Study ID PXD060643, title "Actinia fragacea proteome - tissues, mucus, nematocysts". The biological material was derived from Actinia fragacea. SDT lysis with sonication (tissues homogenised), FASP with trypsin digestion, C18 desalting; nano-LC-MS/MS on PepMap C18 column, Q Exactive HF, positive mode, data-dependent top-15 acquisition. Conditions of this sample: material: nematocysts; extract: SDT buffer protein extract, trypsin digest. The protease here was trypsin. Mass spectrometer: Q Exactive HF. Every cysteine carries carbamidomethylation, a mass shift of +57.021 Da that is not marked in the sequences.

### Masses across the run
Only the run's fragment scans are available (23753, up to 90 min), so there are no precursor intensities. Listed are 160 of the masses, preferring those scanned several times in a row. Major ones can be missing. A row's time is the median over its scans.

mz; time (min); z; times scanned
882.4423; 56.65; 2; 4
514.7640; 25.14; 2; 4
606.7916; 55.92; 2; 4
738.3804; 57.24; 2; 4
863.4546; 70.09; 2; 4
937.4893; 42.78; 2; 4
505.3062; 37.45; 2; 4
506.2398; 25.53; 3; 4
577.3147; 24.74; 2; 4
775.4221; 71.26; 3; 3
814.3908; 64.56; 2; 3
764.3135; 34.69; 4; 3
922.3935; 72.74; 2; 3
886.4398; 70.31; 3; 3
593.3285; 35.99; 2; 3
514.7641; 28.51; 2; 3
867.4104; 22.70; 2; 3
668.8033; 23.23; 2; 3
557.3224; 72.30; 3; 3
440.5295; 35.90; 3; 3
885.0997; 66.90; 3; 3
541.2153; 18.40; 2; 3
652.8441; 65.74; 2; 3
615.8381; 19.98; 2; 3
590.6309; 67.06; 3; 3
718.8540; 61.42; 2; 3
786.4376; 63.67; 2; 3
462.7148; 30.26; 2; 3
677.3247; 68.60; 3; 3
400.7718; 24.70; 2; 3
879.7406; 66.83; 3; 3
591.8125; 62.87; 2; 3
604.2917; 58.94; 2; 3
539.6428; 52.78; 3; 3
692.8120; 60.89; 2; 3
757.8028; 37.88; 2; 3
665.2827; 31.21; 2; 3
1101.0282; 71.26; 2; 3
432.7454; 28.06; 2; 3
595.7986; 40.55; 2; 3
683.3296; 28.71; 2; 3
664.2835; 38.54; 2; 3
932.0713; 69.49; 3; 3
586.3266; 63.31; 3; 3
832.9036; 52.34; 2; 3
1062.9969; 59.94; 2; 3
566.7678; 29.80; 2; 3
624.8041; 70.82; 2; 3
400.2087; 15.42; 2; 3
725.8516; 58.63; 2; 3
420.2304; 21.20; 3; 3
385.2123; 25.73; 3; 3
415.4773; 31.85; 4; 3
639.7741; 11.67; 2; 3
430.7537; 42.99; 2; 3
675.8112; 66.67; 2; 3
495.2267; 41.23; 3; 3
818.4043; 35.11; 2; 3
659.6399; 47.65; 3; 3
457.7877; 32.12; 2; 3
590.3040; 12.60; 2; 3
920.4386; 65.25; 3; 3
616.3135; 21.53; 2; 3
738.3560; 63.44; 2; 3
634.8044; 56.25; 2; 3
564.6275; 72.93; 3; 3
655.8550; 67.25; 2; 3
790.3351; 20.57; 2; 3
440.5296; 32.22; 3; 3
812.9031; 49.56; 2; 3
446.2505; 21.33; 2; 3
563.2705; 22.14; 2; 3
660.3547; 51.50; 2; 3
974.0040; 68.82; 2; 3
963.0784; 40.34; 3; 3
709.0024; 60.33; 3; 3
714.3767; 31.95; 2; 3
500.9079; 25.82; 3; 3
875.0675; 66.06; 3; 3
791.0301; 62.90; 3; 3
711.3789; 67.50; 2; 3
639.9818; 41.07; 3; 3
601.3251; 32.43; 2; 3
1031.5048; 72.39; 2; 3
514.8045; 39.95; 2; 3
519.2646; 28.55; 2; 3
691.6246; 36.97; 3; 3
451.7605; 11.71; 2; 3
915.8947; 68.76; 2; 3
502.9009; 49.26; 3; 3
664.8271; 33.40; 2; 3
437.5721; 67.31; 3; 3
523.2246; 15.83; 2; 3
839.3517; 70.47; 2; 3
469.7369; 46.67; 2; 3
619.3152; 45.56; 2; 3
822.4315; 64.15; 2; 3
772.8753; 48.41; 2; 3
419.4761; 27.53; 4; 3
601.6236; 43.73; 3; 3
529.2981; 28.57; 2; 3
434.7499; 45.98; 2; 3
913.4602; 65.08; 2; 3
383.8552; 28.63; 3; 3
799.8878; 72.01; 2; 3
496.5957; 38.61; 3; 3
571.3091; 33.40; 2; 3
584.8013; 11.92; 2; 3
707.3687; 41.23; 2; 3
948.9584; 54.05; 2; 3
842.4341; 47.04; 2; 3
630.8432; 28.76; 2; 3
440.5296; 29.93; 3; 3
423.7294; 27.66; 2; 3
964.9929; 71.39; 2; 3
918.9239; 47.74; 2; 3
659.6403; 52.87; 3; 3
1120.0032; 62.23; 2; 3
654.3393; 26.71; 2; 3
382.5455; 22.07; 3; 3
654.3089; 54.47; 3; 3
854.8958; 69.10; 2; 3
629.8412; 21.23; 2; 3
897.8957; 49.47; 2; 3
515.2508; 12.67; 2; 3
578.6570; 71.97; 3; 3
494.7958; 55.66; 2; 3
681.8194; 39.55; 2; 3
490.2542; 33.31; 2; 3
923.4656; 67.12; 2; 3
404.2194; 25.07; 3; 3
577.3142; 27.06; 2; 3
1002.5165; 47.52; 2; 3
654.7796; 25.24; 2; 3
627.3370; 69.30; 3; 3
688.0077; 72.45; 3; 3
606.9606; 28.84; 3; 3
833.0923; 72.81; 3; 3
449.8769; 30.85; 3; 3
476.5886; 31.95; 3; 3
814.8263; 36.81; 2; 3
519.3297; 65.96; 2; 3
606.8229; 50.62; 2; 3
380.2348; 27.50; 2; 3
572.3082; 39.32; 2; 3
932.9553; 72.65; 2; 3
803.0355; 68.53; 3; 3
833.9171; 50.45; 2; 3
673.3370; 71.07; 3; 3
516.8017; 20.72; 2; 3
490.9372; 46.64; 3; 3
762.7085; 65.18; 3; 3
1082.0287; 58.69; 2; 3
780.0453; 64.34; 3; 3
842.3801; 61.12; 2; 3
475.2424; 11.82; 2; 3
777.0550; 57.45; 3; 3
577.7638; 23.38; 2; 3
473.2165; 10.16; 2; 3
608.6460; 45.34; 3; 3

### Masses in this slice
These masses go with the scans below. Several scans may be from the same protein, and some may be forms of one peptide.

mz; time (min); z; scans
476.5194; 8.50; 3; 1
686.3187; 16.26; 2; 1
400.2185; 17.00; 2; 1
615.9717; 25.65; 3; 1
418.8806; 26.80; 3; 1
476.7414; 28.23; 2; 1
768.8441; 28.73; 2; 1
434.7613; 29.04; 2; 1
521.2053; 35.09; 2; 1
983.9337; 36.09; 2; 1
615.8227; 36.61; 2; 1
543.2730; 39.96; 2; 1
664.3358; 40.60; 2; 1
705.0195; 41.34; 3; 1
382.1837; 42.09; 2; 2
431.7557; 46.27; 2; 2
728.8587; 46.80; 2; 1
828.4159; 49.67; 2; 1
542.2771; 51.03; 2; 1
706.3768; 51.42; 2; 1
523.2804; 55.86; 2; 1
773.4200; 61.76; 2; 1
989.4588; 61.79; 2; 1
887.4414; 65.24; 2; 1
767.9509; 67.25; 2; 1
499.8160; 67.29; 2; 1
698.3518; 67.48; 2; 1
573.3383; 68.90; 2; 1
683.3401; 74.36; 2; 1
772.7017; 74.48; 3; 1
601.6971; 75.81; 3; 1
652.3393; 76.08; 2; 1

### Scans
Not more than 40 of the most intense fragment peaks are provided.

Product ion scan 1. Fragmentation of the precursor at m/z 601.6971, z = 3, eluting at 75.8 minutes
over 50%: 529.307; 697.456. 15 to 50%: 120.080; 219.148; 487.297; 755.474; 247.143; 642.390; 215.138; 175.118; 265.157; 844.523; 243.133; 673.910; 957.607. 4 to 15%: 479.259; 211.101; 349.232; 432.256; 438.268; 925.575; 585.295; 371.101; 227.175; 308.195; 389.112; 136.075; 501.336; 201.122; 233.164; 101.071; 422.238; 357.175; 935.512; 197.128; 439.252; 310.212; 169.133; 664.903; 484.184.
Peptide matches:
* ELITPPLNGLILPGVTR - 99%
Fragment annotation: 529.307 = y5, 755.474 = y7, 642.390 = y6, 215.138 = a2, 175.118 = y1, 265.157 = y5^2, 243.133 = b2, 673.910 = y13^2, 479.259 = PPLNG internal, 432.256 = y4, 925.575 = y9, 227.175 = LI internal, 308.195 = PPL internal, 201.122 = VT internal, 422.238 = PPLN internal, 935.512 = b9, 439.252 = b4-18, 664.903 = y13-18^2

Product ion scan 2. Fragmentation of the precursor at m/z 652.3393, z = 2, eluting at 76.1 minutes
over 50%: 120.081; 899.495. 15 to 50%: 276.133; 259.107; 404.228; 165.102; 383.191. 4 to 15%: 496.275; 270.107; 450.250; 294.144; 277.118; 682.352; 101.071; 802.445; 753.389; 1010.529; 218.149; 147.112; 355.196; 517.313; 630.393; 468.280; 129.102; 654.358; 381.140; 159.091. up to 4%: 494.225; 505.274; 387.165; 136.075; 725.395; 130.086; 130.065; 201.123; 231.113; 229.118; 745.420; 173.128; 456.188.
Peptide matches:
* [+42.0106]-SFQPGDLIWAK - 99%
Fragment annotation: 120.081 = immonium F, 899.495 = y8, 276.133 = FQ internal, 259.107 = b2-18, 404.228 = y3, 383.191 = PGDL internal, 496.275 = PGDLI internal, 270.107 = PGD internal, 450.250 = y8^2, 277.118 = b2, 682.352 = PGDLIW internal, 101.071 = immonium Q, 802.445 = y7, 1010.529 = y9-17, 218.149 = y2, 147.112 = y1, 517.313 = y4, 630.393 = y5, 129.102 = y1-18, 159.091 = immonium W, 505.274 = y9-18^2, 387.165 = b3-18, 130.086 = y1-17, 201.123 = y2-17, 229.118 = DL internal, 745.420 = y6

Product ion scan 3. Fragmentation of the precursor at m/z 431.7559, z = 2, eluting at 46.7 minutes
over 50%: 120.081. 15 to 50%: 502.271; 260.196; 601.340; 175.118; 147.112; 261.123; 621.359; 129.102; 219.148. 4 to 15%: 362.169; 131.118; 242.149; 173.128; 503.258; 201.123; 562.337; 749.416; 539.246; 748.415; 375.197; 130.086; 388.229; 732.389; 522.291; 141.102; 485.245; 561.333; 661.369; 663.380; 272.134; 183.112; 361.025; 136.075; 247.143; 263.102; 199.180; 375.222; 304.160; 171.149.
Peptide matches:
* IQVFDIK - 98%
Fragment annotation: 120.081 = immonium F, 260.196 = y2, 147.112 = y1, 621.359 = y5, 129.102 = y1-18, 362.169 = VFD internal, 242.149 = b2, 749.416 = y6, 130.086 = y1-17, 732.389 = y6-17, 522.291 = y4, 375.222 = y3

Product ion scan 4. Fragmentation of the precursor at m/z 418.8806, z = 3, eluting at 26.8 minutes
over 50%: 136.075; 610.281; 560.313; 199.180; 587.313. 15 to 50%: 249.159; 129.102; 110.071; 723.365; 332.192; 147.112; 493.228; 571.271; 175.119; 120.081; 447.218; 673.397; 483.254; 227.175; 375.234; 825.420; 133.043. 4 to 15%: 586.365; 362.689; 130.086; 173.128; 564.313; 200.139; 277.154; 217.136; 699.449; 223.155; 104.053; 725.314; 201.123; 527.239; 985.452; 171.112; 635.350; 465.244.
Peptide matches:
* LGVCTHPDLSR - 99%
Fragment annotation: 587.313 = y5, 110.071 = immonium H, 493.228 = y8^2, 571.271 = y10^2, 175.119 = y1, 375.234 = y3, 825.420 = y7, 133.043 = immonium C(cam), 362.689 = y6^2, 985.452 = y8, 171.112 = b2

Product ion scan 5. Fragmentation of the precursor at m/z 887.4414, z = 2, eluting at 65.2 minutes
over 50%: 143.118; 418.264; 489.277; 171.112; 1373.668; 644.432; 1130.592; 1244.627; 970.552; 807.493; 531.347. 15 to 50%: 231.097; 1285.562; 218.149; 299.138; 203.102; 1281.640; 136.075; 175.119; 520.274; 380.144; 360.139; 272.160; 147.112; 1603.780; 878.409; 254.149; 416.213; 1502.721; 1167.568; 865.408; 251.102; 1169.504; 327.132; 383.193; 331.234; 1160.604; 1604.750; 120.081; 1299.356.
Peptide matches:
* AVTEENCYYLLSLAK - 99%
Fragment annotation: 143.118 = a2, 418.264 = y4, 171.112 = b2, 1373.668 = y11, 644.432 = y6, 1130.592 = y9, 1244.627 = y10, 970.552 = y8, 807.493 = y7, 531.347 = y5, 231.097 = TE internal, 218.149 = y2, 299.138 = YY-28 internal, 203.102 = TE-28 internal, 136.075 = immonium Y, 360.139 = TEE internal, 272.160 = b3, 147.112 = y1, 1603.780 = y13, 254.149 = b3-18, 1502.721 = y12, 327.132 = YY internal, 383.193 = b4-18, 331.234 = y3

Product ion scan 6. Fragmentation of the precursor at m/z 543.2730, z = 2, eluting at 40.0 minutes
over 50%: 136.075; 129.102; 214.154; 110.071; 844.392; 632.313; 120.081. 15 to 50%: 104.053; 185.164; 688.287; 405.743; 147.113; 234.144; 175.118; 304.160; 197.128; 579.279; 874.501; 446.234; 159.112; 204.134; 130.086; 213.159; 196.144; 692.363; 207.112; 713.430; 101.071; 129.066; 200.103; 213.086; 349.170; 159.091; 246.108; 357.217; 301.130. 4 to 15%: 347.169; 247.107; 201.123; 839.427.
Peptide matches:
* QIPDWPSSR - 80%
Fragment annotation: 214.154 = a2, 844.392 = y7, 632.313 = y5, 175.118 = y1, 446.234 = y4, 101.071 = a1, 159.091 = immonium W

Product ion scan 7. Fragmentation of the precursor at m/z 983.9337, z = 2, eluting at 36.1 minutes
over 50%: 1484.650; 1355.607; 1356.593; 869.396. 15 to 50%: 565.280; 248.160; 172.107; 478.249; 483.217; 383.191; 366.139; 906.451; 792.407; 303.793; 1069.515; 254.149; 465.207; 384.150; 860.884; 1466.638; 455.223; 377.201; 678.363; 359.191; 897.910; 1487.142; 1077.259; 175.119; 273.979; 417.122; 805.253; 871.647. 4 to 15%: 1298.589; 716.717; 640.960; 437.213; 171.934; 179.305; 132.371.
Peptide matches:
* DGGPGVEGNDYNNLSTETK - 99%
Fragment annotation: 1484.650 = y13, 1355.607 = y12, 869.396 = y16^2, 565.280 = y5, 248.160 = y2, 478.249 = y4, 483.217 = b6, 383.191 = PGVE internal, 366.139 = b5-18, 906.451 = y8, 792.407 = y7, 1069.515 = y9, 254.149 = PGV internal, 465.207 = b6-18, 384.150 = b5, 860.884 = y16-17^2, 1466.638 = y13-18, 455.223 = a6, 377.201 = y3, 678.363 = y6, 359.191 = y3-18, 897.910 = y17^2, 1298.589 = y11

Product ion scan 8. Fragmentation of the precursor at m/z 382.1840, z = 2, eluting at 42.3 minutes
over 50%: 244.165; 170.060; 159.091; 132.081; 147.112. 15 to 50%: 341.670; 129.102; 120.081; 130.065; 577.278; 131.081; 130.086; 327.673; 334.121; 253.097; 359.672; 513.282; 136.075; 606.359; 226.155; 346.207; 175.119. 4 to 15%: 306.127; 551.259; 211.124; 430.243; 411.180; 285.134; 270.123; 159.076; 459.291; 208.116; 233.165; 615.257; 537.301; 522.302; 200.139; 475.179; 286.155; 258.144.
Peptide matches: none found

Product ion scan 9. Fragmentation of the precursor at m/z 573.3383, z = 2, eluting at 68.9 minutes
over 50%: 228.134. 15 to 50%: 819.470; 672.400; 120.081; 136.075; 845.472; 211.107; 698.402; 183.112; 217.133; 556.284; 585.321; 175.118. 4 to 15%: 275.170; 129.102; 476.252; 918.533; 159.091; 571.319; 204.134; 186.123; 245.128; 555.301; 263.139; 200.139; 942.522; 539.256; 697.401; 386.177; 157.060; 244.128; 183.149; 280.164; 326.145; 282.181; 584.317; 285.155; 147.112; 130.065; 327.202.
Peptide matches:
* LNVFGLNLAGK - 99%
Fragment annotation: 228.134 = b2, 819.470 = y8, 672.400 = y7, 120.081 = immonium F, 211.107 = b2-17, 275.170 = y3, 129.102 = y1-18, 918.533 = y9, 204.134 = y2, 186.123 = y2-18, 200.139 = a2, 285.155 = GLN internal, 147.112 = y1, 327.202 = b3

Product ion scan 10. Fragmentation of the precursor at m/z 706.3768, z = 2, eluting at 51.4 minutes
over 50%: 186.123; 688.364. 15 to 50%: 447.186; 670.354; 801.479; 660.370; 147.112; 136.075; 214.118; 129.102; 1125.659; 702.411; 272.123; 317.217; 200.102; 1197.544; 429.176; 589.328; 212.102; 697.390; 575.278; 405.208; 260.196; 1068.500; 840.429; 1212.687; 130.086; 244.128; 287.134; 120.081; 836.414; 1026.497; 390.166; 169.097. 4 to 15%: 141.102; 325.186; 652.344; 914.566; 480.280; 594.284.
Peptide matches: none found

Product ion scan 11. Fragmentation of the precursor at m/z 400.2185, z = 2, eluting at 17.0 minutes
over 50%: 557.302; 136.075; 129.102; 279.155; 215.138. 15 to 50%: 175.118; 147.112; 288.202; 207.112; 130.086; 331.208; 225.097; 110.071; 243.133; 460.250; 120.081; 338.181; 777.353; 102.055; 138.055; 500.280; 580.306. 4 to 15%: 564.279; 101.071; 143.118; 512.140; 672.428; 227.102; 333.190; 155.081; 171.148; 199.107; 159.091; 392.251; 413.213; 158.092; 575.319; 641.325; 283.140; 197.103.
Peptide matches:
* IEPEVGR - 90%
Fragment annotation: 557.302 = y5, 279.155 = y5^2, 215.138 = a2, 175.118 = y1, 331.208 = y3, 243.133 = b2, 460.250 = y4, 102.055 = immonium E, 158.092 = y1-17

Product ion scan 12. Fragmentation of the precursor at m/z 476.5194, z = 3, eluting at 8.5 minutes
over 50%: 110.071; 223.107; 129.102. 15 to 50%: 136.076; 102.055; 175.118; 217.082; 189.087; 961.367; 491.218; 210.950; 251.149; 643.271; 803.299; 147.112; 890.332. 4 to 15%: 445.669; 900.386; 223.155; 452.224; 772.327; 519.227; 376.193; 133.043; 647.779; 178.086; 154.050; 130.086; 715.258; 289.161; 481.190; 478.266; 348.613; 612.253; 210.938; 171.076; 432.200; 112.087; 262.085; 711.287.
Peptide matches:
* SYSEASCGNCHR - 90%
Fragment annotation: 110.071 = immonium H, 223.107 = a2, 136.076 = immonium Y, 102.055 = immonium E, 175.118 = y1, 217.082 = SE internal, 189.087 = SE-28 internal, 961.367 = y8, 643.271 = y5, 803.299 = y6, 890.332 = y7, 445.669 = y7^2, 133.043 = immonium C(cam), 481.190 = y8^2, 112.087 = immonium R-17

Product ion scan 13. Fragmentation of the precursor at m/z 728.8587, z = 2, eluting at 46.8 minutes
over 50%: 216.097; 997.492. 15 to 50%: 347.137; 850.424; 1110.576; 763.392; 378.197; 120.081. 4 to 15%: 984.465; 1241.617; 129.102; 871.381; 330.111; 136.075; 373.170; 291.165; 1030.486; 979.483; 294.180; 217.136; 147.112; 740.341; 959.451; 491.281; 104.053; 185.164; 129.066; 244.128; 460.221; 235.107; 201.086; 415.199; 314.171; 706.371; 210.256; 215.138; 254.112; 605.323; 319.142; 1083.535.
Peptide matches:
* TNMLFSGTNISSGK - 99%
Fragment annotation: 216.097 = b2, 997.492 = y10, 347.137 = b3, 850.424 = y9, 1110.576 = y11, 763.392 = y8, 378.197 = y4, 120.081 = immonium F, 1241.617 = y12, 129.102 = y1-18, 330.111 = b3-17, 291.165 = y3, 979.483 = y10-18, 147.112 = y1, 491.281 = y5, 104.053 = immonium M, 460.221 = b4, 235.107 = FS internal, 706.371 = y7, 605.323 = y6, 319.142 = a3

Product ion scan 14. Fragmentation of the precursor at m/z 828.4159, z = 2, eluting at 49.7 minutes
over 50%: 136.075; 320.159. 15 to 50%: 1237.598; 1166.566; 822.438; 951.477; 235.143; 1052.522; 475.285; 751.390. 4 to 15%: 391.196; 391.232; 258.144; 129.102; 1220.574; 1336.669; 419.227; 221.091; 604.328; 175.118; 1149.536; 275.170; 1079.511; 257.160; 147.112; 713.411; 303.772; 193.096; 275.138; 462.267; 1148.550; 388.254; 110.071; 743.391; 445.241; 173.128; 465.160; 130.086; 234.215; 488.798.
Peptide matches:
* VGYVANTEAFESIQK - 99%
Fragment annotation: 136.075 = immonium Y, 320.159 = b3, 1237.598 = y11, 1166.566 = y10, 822.438 = y7, 951.477 = y8, 475.285 = y4, 751.390 = y6, 391.196 = GYVA internal, 391.232 = a4, 258.144 = y2-17, 129.102 = a2, 1220.574 = y11-17, 1336.669 = y12, 419.227 = b4, 221.091 = GY internal, 604.328 = y5, 1149.536 = y10-17, 275.170 = y2, 257.160 = y2-18, 147.112 = y1, 193.096 = GY-28 internal, 1148.550 = y10-18, 388.254 = y3, 130.086 = y1-17

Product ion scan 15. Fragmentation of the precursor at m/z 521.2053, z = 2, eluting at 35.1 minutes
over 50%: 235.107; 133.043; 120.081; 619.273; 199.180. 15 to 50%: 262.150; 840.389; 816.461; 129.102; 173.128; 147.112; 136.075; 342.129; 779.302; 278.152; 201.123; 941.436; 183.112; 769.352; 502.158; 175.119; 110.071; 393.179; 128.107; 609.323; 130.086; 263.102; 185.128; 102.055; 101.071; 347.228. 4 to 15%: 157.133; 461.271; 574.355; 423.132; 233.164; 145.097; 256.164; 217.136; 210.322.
Peptide matches:
* DFCPEDMK - 99%
Fragment annotation: 235.107 = a2, 133.043 = immonium C(cam), 120.081 = immonium F, 619.273 = y5, 129.102 = y1-18, 147.112 = y1, 342.129 = PED internal, 779.302 = y6, 278.152 = y2, 502.158 = CPED internal, 393.179 = y3, 130.086 = y1-17, 263.102 = b2, 102.055 = immonium E, 423.132 = b3

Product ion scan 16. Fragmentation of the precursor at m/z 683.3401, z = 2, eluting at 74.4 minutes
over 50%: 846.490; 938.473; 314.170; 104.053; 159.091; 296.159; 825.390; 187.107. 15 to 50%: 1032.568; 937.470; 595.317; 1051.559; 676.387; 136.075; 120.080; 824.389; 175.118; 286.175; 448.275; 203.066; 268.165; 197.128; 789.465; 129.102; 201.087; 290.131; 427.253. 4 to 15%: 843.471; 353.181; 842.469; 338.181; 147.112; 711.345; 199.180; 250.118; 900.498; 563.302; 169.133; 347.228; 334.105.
Peptide matches:
* SDMWGLLDTSIK - 99%
Fragment annotation: 846.490 = y8, 104.053 = immonium M, 159.091 = immonium W, 1032.568 = y9, 676.387 = y6, 448.275 = y4, 203.066 = b2, 789.465 = y7, 129.102 = y1-18, 147.112 = y1, 563.302 = y5, 347.228 = y3, 334.105 = b3

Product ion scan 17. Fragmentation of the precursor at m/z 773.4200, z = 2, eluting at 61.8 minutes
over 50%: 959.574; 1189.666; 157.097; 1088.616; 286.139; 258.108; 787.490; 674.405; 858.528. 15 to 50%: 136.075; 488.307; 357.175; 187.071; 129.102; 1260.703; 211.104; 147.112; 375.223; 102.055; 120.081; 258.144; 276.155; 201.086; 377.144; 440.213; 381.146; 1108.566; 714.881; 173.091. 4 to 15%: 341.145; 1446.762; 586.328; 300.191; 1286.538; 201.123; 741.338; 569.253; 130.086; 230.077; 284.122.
Peptide matches:
* VGEATETALSVLVEK - 99%
Fragment annotation: 959.574 = y9, 1189.666 = y11, 157.097 = b2, 1088.616 = y10, 286.139 = b3, 258.108 = GEA internal, 787.490 = y7, 674.405 = y6, 858.528 = y8, 488.307 = y4, 357.175 = b4, 187.071 = GE internal, 129.102 = a2, 1260.703 = y12, 147.112 = y1, 375.223 = y3, 102.055 = immonium E, 258.144 = a3, 276.155 = y2, 201.086 = EA internal, 440.213 = b5-18, 714.881 = y14-18^2, 173.091 = AT internal, 1446.762 = y14, 586.328 = y11-18^2, 300.191 = LSV internal, 201.123 = LS internal, 741.338 = b8-18, 569.253 = b6-18, 130.086 = y1-17

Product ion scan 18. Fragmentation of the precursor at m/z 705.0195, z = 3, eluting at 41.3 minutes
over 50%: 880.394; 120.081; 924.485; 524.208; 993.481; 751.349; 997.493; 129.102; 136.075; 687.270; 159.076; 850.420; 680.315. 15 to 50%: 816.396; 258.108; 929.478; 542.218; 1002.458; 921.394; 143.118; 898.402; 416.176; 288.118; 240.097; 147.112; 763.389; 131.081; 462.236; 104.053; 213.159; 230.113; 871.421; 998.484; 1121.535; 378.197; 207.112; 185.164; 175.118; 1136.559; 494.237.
Peptide matches:
* AVNQDKTNMLFSGTNISSGK via the M+1 peak - 90%
Fragment annotation: 120.081 = immonium F, 997.493 = y10, 129.102 = y1-18, 850.420 = y9, 1002.458 = b9, 143.118 = a2, 147.112 = y1, 763.389 = y8, 104.053 = immonium M, 871.421 = b8, 378.197 = y4

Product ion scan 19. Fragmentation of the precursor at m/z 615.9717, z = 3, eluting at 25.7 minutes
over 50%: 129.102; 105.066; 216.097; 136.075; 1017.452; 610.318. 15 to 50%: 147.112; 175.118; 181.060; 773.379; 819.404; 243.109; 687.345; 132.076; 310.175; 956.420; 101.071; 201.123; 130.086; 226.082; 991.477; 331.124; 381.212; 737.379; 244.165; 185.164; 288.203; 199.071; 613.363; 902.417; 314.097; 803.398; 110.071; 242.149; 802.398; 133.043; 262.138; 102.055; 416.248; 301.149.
Peptide matches:
* NQMVDTEGEKTPLQQK - 90%
Fragment annotation: 129.102 = y1-18, 147.112 = y1, 243.109 = b2, 687.345 = y12^2, 101.071 = immonium Q, 130.086 = y1-17, 226.082 = b2-17, 613.363 = y5, 802.398 = y14^2, 102.055 = immonium E

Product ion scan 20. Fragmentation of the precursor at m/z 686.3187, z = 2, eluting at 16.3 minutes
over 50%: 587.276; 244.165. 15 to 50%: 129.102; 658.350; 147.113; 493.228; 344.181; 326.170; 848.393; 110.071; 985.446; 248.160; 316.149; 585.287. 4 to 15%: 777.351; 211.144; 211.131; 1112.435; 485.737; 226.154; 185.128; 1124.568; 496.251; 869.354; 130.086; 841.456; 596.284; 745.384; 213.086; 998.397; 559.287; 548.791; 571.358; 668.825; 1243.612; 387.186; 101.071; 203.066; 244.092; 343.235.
Peptide matches:
* SDLAHACNENIK - 99%
Fragment annotation: 129.102 = y1-18, 147.113 = y1, 493.228 = y8^2, 848.393 = y7, 110.071 = immonium H, 985.446 = y8, 316.149 = b3, 585.287 = y10^2, 777.351 = y6, 1112.435 = b10, 869.354 = b8, 130.086 = y1-17, 998.397 = b9, 387.186 = b4, 203.066 = b2

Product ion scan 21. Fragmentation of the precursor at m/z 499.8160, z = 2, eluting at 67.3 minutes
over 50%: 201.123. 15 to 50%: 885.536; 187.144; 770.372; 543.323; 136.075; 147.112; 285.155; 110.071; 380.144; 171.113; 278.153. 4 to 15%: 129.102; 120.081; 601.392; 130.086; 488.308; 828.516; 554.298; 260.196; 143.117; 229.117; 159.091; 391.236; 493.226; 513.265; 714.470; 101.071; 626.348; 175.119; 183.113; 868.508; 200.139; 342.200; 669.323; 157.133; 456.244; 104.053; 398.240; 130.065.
Peptide matches:
* IGNLIDILK - 50%
* LGNLLDLIK - 50%
These differ only by I and L, which have the same mass.
Fragment annotation (top candidate): 885.536 = y8, 147.112 = y1, 285.155 = b3, 171.113 = b2, 129.102 = y1-18, 601.392 = y5, 130.086 = y1-17, 488.308 = y4, 828.516 = y7, 260.196 = y2, 143.117 = a2, 714.470 = y6, 626.348 = b6, 868.508 = y8-17, 342.200 = LID internal, 456.244 = NLID internal, 398.240 = b4

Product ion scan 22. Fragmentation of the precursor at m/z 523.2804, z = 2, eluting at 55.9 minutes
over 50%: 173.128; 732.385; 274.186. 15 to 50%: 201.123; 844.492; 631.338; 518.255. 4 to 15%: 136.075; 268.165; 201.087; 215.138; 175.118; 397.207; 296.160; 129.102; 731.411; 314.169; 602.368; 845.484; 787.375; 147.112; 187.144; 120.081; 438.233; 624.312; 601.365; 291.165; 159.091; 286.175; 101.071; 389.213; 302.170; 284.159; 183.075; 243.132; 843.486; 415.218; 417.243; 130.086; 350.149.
Peptide matches:
* [+42.0106]-ASITIEDVR - 99%
Fragment annotation: 173.128 = SI-28 internal, 732.385 = y6, 274.186 = y2, 201.123 = SI internal, 631.338 = y5, 518.255 = y4, 201.087 = b2, 215.138 = IT internal, 175.118 = y1, 397.207 = b4-18, 296.160 = b3-18, 314.169 = b3, 187.144 = IT-28 internal, 286.175 = a3, 389.213 = y3, 302.170 = SIT internal, 284.159 = SIT-18 internal, 183.075 = b2-18, 243.132 = IE internal, 415.218 = b4

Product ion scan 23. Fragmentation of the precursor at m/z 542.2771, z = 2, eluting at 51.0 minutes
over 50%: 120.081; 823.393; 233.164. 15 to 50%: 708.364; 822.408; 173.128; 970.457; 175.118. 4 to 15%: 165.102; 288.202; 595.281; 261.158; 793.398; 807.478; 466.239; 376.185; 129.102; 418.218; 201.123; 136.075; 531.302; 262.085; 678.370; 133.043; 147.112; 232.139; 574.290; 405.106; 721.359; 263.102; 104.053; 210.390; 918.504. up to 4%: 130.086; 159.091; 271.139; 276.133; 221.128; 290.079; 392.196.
Peptide matches: unidentified

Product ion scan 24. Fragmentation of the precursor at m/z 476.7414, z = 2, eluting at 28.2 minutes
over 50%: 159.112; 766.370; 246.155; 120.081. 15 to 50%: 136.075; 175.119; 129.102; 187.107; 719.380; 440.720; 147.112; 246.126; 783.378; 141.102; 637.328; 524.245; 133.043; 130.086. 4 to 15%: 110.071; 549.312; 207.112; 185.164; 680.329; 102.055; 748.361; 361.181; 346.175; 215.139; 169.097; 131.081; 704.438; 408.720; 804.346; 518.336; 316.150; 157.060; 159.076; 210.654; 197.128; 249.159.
Peptide matches:
* SVELYDAR - 99%
Fragment annotation: 159.112 = a2, 766.370 = y6, 246.155 = y2, 136.075 = immonium Y, 175.119 = y1, 187.107 = b2, 637.328 = y5, 524.245 = y4, 102.055 = immonium E, 748.361 = y6-18, 361.181 = y3, 169.097 = b2-18, 316.150 = b3

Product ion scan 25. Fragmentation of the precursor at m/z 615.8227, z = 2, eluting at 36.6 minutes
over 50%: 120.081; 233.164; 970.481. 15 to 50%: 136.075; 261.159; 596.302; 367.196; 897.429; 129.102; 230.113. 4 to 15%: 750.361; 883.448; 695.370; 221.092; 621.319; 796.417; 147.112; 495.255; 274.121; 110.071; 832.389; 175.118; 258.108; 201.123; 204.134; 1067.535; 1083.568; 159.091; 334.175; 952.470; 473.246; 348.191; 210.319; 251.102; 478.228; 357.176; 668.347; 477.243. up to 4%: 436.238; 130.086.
Peptide matches:
* FLSSTVTQYGK - 99%
Fragment annotation: 120.081 = immonium F, 233.164 = a2, 970.481 = y9, 136.075 = immonium Y, 261.159 = b2, 596.302 = y5, 367.196 = y3, 129.102 = y1-18, 230.113 = TQ internal, 883.448 = y8, 695.370 = y6, 221.092 = YG internal, 796.417 = y7, 147.112 = y1, 495.255 = y4, 201.123 = LS internal, 204.134 = y2, 1083.568 = y10, 952.470 = y9-18, 348.191 = b3, 478.228 = y4-17, 477.243 = y4-18, 130.086 = y1-17

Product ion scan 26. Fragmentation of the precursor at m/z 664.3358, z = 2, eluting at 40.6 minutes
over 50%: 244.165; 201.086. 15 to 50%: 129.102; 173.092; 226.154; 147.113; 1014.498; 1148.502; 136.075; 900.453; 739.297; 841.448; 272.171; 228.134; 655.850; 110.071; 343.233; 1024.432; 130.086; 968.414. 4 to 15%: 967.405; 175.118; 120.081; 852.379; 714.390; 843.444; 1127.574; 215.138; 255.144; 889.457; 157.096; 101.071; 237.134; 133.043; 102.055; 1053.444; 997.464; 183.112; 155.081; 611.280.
Peptide matches:
* AELNGEQGWVPK - 99%
Fragment annotation: 244.165 = y2, 201.086 = b2, 129.102 = y1-18, 173.092 = a2, 226.154 = y2-18, 147.113 = y1, 1014.498 = y9, 900.453 = y8, 228.134 = LN internal, 343.233 = y3, 130.086 = y1-17, 968.414 = b9-17, 714.390 = y6, 1127.574 = y10, 101.071 = immonium Q, 102.055 = immonium E, 997.464 = y9-17

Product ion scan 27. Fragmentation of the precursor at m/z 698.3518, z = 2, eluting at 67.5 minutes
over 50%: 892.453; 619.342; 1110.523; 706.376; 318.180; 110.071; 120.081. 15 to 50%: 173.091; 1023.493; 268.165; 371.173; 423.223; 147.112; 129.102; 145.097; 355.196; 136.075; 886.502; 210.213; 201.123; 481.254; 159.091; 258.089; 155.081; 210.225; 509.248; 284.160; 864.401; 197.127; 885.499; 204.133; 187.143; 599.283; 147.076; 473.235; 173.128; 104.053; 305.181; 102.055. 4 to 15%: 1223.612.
Peptide matches:
* ATLSMWSPVFEK - 99%
Fragment annotation: 892.453 = y7, 619.342 = y5, 1110.523 = y9, 706.376 = y6, 120.081 = immonium F, 173.091 = b2, 1023.493 = y8, 268.165 = b3-18, 371.173 = WSP internal, 423.223 = y3, 147.112 = y1, 129.102 = y1-18, 145.097 = a2, 355.196 = b4-18, 201.123 = LS internal, 159.091 = immonium W, 155.081 = b2-18, 284.160 = SPV internal, 197.127 = PV internal, 473.235 = PVFE internal, 173.128 = LS-28 internal, 104.053 = immonium M, 102.055 = immonium E, 1223.612 = y10

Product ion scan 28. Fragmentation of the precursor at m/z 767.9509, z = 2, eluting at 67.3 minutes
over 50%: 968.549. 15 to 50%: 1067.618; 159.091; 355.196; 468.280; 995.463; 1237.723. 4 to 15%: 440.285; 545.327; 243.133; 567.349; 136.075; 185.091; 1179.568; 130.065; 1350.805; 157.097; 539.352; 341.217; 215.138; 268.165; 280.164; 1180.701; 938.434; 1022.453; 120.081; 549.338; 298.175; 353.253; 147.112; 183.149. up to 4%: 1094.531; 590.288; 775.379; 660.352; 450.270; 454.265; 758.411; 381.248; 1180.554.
Peptide matches:
* SPLGIVPLAGNEVIR - 90%
Fragment annotation: 968.549 = y9, 1067.618 = y10, 355.196 = b4, 468.280 = b5, 1237.723 = y12, 440.285 = a5, 567.349 = b6, 185.091 = b2, 1350.805 = y13, 157.097 = a2, 539.352 = a6, 268.165 = PLG internal, 280.164 = b3-18, 1180.701 = y11, 549.338 = b6-18, 298.175 = b3, 450.270 = b5-18, 758.411 = y7, 381.248 = PLGI internal

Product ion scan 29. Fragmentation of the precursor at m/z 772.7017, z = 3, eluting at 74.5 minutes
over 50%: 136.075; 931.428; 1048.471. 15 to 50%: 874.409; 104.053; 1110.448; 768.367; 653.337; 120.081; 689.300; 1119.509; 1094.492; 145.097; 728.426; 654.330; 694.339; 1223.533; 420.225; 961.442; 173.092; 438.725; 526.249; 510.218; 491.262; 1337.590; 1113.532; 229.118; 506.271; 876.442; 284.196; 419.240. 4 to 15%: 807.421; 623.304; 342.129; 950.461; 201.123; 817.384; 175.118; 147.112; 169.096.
Peptide matches:
* TAPAPEDIAISMASSGYYACLK - 99%
Fragment annotation: 136.075 = immonium Y, 1048.471 = y9, 874.409 = y7, 104.053 = immonium M, 1119.509 = y10, 145.097 = a2, 654.330 = y5, 420.225 = y3, 961.442 = y8, 173.092 = b2, 526.249 = PEDIA internal, 510.218 = PAPED internal, 491.262 = y4, 1337.590 = y12, 229.118 = DI internal, 623.304 = PAPEDI internal, 342.129 = PED internal, 201.123 = IS internal, 817.384 = y6, 147.112 = y1, 169.096 = AP internal

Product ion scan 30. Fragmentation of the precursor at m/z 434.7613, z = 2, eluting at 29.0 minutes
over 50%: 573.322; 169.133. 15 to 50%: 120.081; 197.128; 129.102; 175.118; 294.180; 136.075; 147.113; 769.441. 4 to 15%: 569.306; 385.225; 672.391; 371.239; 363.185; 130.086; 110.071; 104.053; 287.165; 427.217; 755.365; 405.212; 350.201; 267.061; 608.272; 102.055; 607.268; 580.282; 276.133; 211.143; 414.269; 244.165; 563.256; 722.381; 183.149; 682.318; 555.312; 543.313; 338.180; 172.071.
Peptide matches:
* VPVPLTDK - 99%
Fragment annotation: 573.322 = y5, 169.133 = a2, 197.128 = b2, 129.102 = y1-18, 294.180 = PVP internal, 147.113 = y1, 769.441 = y7, 385.225 = y7^2, 672.391 = y6, 363.185 = y3, 130.086 = y1-17, 287.165 = y5^2, 427.217 = PLTD internal, 211.143 = PL internal, 183.149 = PL-28 internal, 555.312 = y5-18

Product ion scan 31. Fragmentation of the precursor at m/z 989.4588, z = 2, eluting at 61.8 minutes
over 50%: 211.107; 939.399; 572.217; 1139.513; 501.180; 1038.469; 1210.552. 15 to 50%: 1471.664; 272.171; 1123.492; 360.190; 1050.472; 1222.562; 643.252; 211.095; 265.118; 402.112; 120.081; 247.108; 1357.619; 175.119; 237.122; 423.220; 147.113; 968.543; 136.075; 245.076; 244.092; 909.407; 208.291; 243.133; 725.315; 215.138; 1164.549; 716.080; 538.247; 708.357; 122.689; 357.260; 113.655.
Peptide matches:
* YTLENFATVSQGEDFEK - 99%
Fragment annotation: 939.399 = y8, 1139.513 = y10, 1038.469 = y9, 1210.552 = y11, 1471.664 = y13, 360.190 = b3-18, 265.118 = b2, 120.081 = immonium F, 247.108 = b2-18, 1357.619 = y12, 237.122 = a2, 423.220 = y3, 147.113 = y1, 136.075 = immonium Y, 245.076 = ED internal, 244.092 = EN internal, 243.133 = LE internal, 215.138 = TL internal, 538.247 = y4

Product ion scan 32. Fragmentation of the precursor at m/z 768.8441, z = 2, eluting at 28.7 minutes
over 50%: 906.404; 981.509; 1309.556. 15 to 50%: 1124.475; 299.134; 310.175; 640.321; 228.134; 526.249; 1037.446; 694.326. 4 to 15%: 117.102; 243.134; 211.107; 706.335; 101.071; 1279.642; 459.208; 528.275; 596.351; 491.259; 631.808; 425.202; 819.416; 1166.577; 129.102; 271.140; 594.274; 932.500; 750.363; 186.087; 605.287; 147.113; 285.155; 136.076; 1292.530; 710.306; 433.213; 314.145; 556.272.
Peptide matches:
* VQGQSMPDNFSGNR - 99%
Fragment annotation: 906.404 = y8, 1309.556 = y12, 1124.475 = y10, 228.134 = b2, 1037.446 = y9, 694.326 = y6, 211.107 = b2-17, 101.071 = immonium Q, 186.087 = QG internal, 285.155 = b3, 1292.530 = y12-17, 710.306 = y13-18^2, 433.213 = y4, 314.145 = QGQ internal

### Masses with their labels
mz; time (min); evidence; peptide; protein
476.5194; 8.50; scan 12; SYSEASCGNCHR; E3 ubiquitin-protein ligase TRIM71-like (A0A6P8IW74)
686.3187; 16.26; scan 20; SDLAHACNENIK; Calcium-transporting ATPase (A0A6P8J171)
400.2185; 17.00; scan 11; IEPEVGR; BTB and MATH domain-containing protein 36-like (A0A6P8IC80)
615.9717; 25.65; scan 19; NQMVDTEGEKTPLQQK; Calcium-transporting ATPase (A0A6P8J171)
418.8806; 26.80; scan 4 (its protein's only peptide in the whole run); LGVCTHPDLSR; Uncharacterized protein LOC116299663 (A0A6P8IDF9) (rests on one peptide)
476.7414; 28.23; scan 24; SVELYDAR; Kelch-like protein diablo (A0A6P8IZ42)
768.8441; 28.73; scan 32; VQGQSMPDNFSGNR; Apoptosis inhibitor 5-like (A0A6P8J5X7)
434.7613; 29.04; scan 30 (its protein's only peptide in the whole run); VPVPLTDK; Cell cycle control protein 50A-like isoform X1 (A0A6P8I0U1) (rests on one peptide)
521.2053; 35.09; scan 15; DFCPEDMK; Uncharacterized protein LOC116300956 (A0A6P8IGA3)
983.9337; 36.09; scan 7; DGGPGVEGNDYNNLSTETK; Uncharacterized protein LOC116300956 (A0A6P8IGA3)
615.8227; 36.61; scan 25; FLSSTVTQYGK; Apoptosis inhibitor 5-like (A0A6P8J5X7)
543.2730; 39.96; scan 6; QIPDWPSSR (uncertain); Uncharacterized protein LOC116300956 (A0A6P8IGA3), if the peptide is right
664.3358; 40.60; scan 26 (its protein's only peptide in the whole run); AELNGEQGWVPK; Growth factor receptor-bound protein 2-like (A0A6P8J319) (rests on one peptide)
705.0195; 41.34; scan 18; AVNQDKTNMLFSGTNISSGK via the M+1 peak; Calcium-transporting ATPase (A0A6P8J171)
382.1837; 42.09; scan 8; unlabelled; -
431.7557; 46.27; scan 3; IQVFDIK; E3 ubiquitin-protein ligase TRIM71-like (A0A6P8IW74)
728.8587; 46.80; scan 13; TNMLFSGTNISSGK; Calcium-transporting ATPase (A0A6P8J171)
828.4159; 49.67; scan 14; VGYVANTEAFESIQK; E3 ubiquitin-protein ligase TRIM71-like (A0A6P8IW74)
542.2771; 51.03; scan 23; unlabelled; -
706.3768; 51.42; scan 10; unlabelled; -
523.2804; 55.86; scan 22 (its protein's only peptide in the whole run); [+42.0106]-ASITIEDVR; Uncharacterized protein LOC116302179 (A0A6P8IKE6) (rests on one peptide)
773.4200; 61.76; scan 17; VGEATETALSVLVEK; Calcium-transporting ATPase (A0A6P8J171)
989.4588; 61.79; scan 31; YTLENFATVSQGEDFEK; Kelch-like protein diablo (A0A6P8IZ42)
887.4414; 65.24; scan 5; AVTEENCYYLLSLAK; BTB and MATH domain-containing protein 36-like (A0A6P8IC80)
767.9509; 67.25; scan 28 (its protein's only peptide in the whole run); SPLGIVPLAGNEVIR; Rho GTPase-activating protein 24-like isoform X1 (A0A6P8IHG6) (rests on one peptide)
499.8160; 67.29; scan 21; IGNLIDILK (I or L uncertain); E3 ubiquitin-protein ligase TRIM71-like (A0A6P8IW74)
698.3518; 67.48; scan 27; ATLSMWSPVFEK; BTB and MATH domain-containing protein 36-like (A0A6P8IC80)
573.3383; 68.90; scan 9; LNVFGLNLAGK; Calcium-transporting ATPase (A0A6P8J171)
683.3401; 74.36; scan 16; SDMWGLLDTSIK; E3 ubiquitin-protein ligase TRIM71-like (A0A6P8IW74)
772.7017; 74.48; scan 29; TAPAPEDIAISMASSGYYACLK; Protein DD3-3-like (A0A6P8HH88)
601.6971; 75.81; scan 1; ELITPPLNGLILPGVTR; Branched-chain-amino-acid aminotransferase (A0A6P8J2J0)
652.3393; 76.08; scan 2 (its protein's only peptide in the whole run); [+42.0106]-SFQPGDLIWAK; Hepatoma-derived growth factor-related protein 3-like (A0A6P8IW17) (rests on one peptide)

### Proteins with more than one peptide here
- Scans 3, 12, 14, 16 and 21: 5 peptides of E3 ubiquitin-protein ligase TRIM71-like (LOC116305489, A0A6P8IW74, Actinia tenebrosa). These scans cover residues 92-103, 250-258, 341-355, 414-425 and 559-565 of its 774 residues.
- Scans 5, 11 and 27: 3 peptides of BTB and MATH domain-containing protein 36-like (LOC116298300, A0A6P8IC80, Actinia tenebrosa). These scans cover residues 33-44, 81-95 and 160-166 of its 262 residues.
- Scans 7 and 15: 2 peptides of Uncharacterized protein LOC116300956 (LOC116300956, A0A6P8IGA3, Actinia tenebrosa). These scans cover residues 61-79 and 305-312 of its 329 residues. Scan 6 may belong here too.
- Scans 9, 13, 17, 18, 19 and 20: 6 peptides of Calcium-transporting ATPase (LOC116307218, A0A6P8J171, Actinia tenebrosa). These scans cover residues 199-218, 237-252, 437-462 and 465-476 of its 1007 residues.
- Scans 24 and 31: 2 peptides of Kelch-like protein diablo (LOC116305317, A0A6P8IZ42, Actinia tenebrosa). These scans cover residues 150-166 and 337-344 of its 571 residues.
- Scans 25 and 32: 2 peptides of Apoptosis inhibitor 5-like (LOC116306819, A0A6P8J5X7, Actinia tenebrosa). These scans cover residues 156-166 and 518-531 of its 547 residues.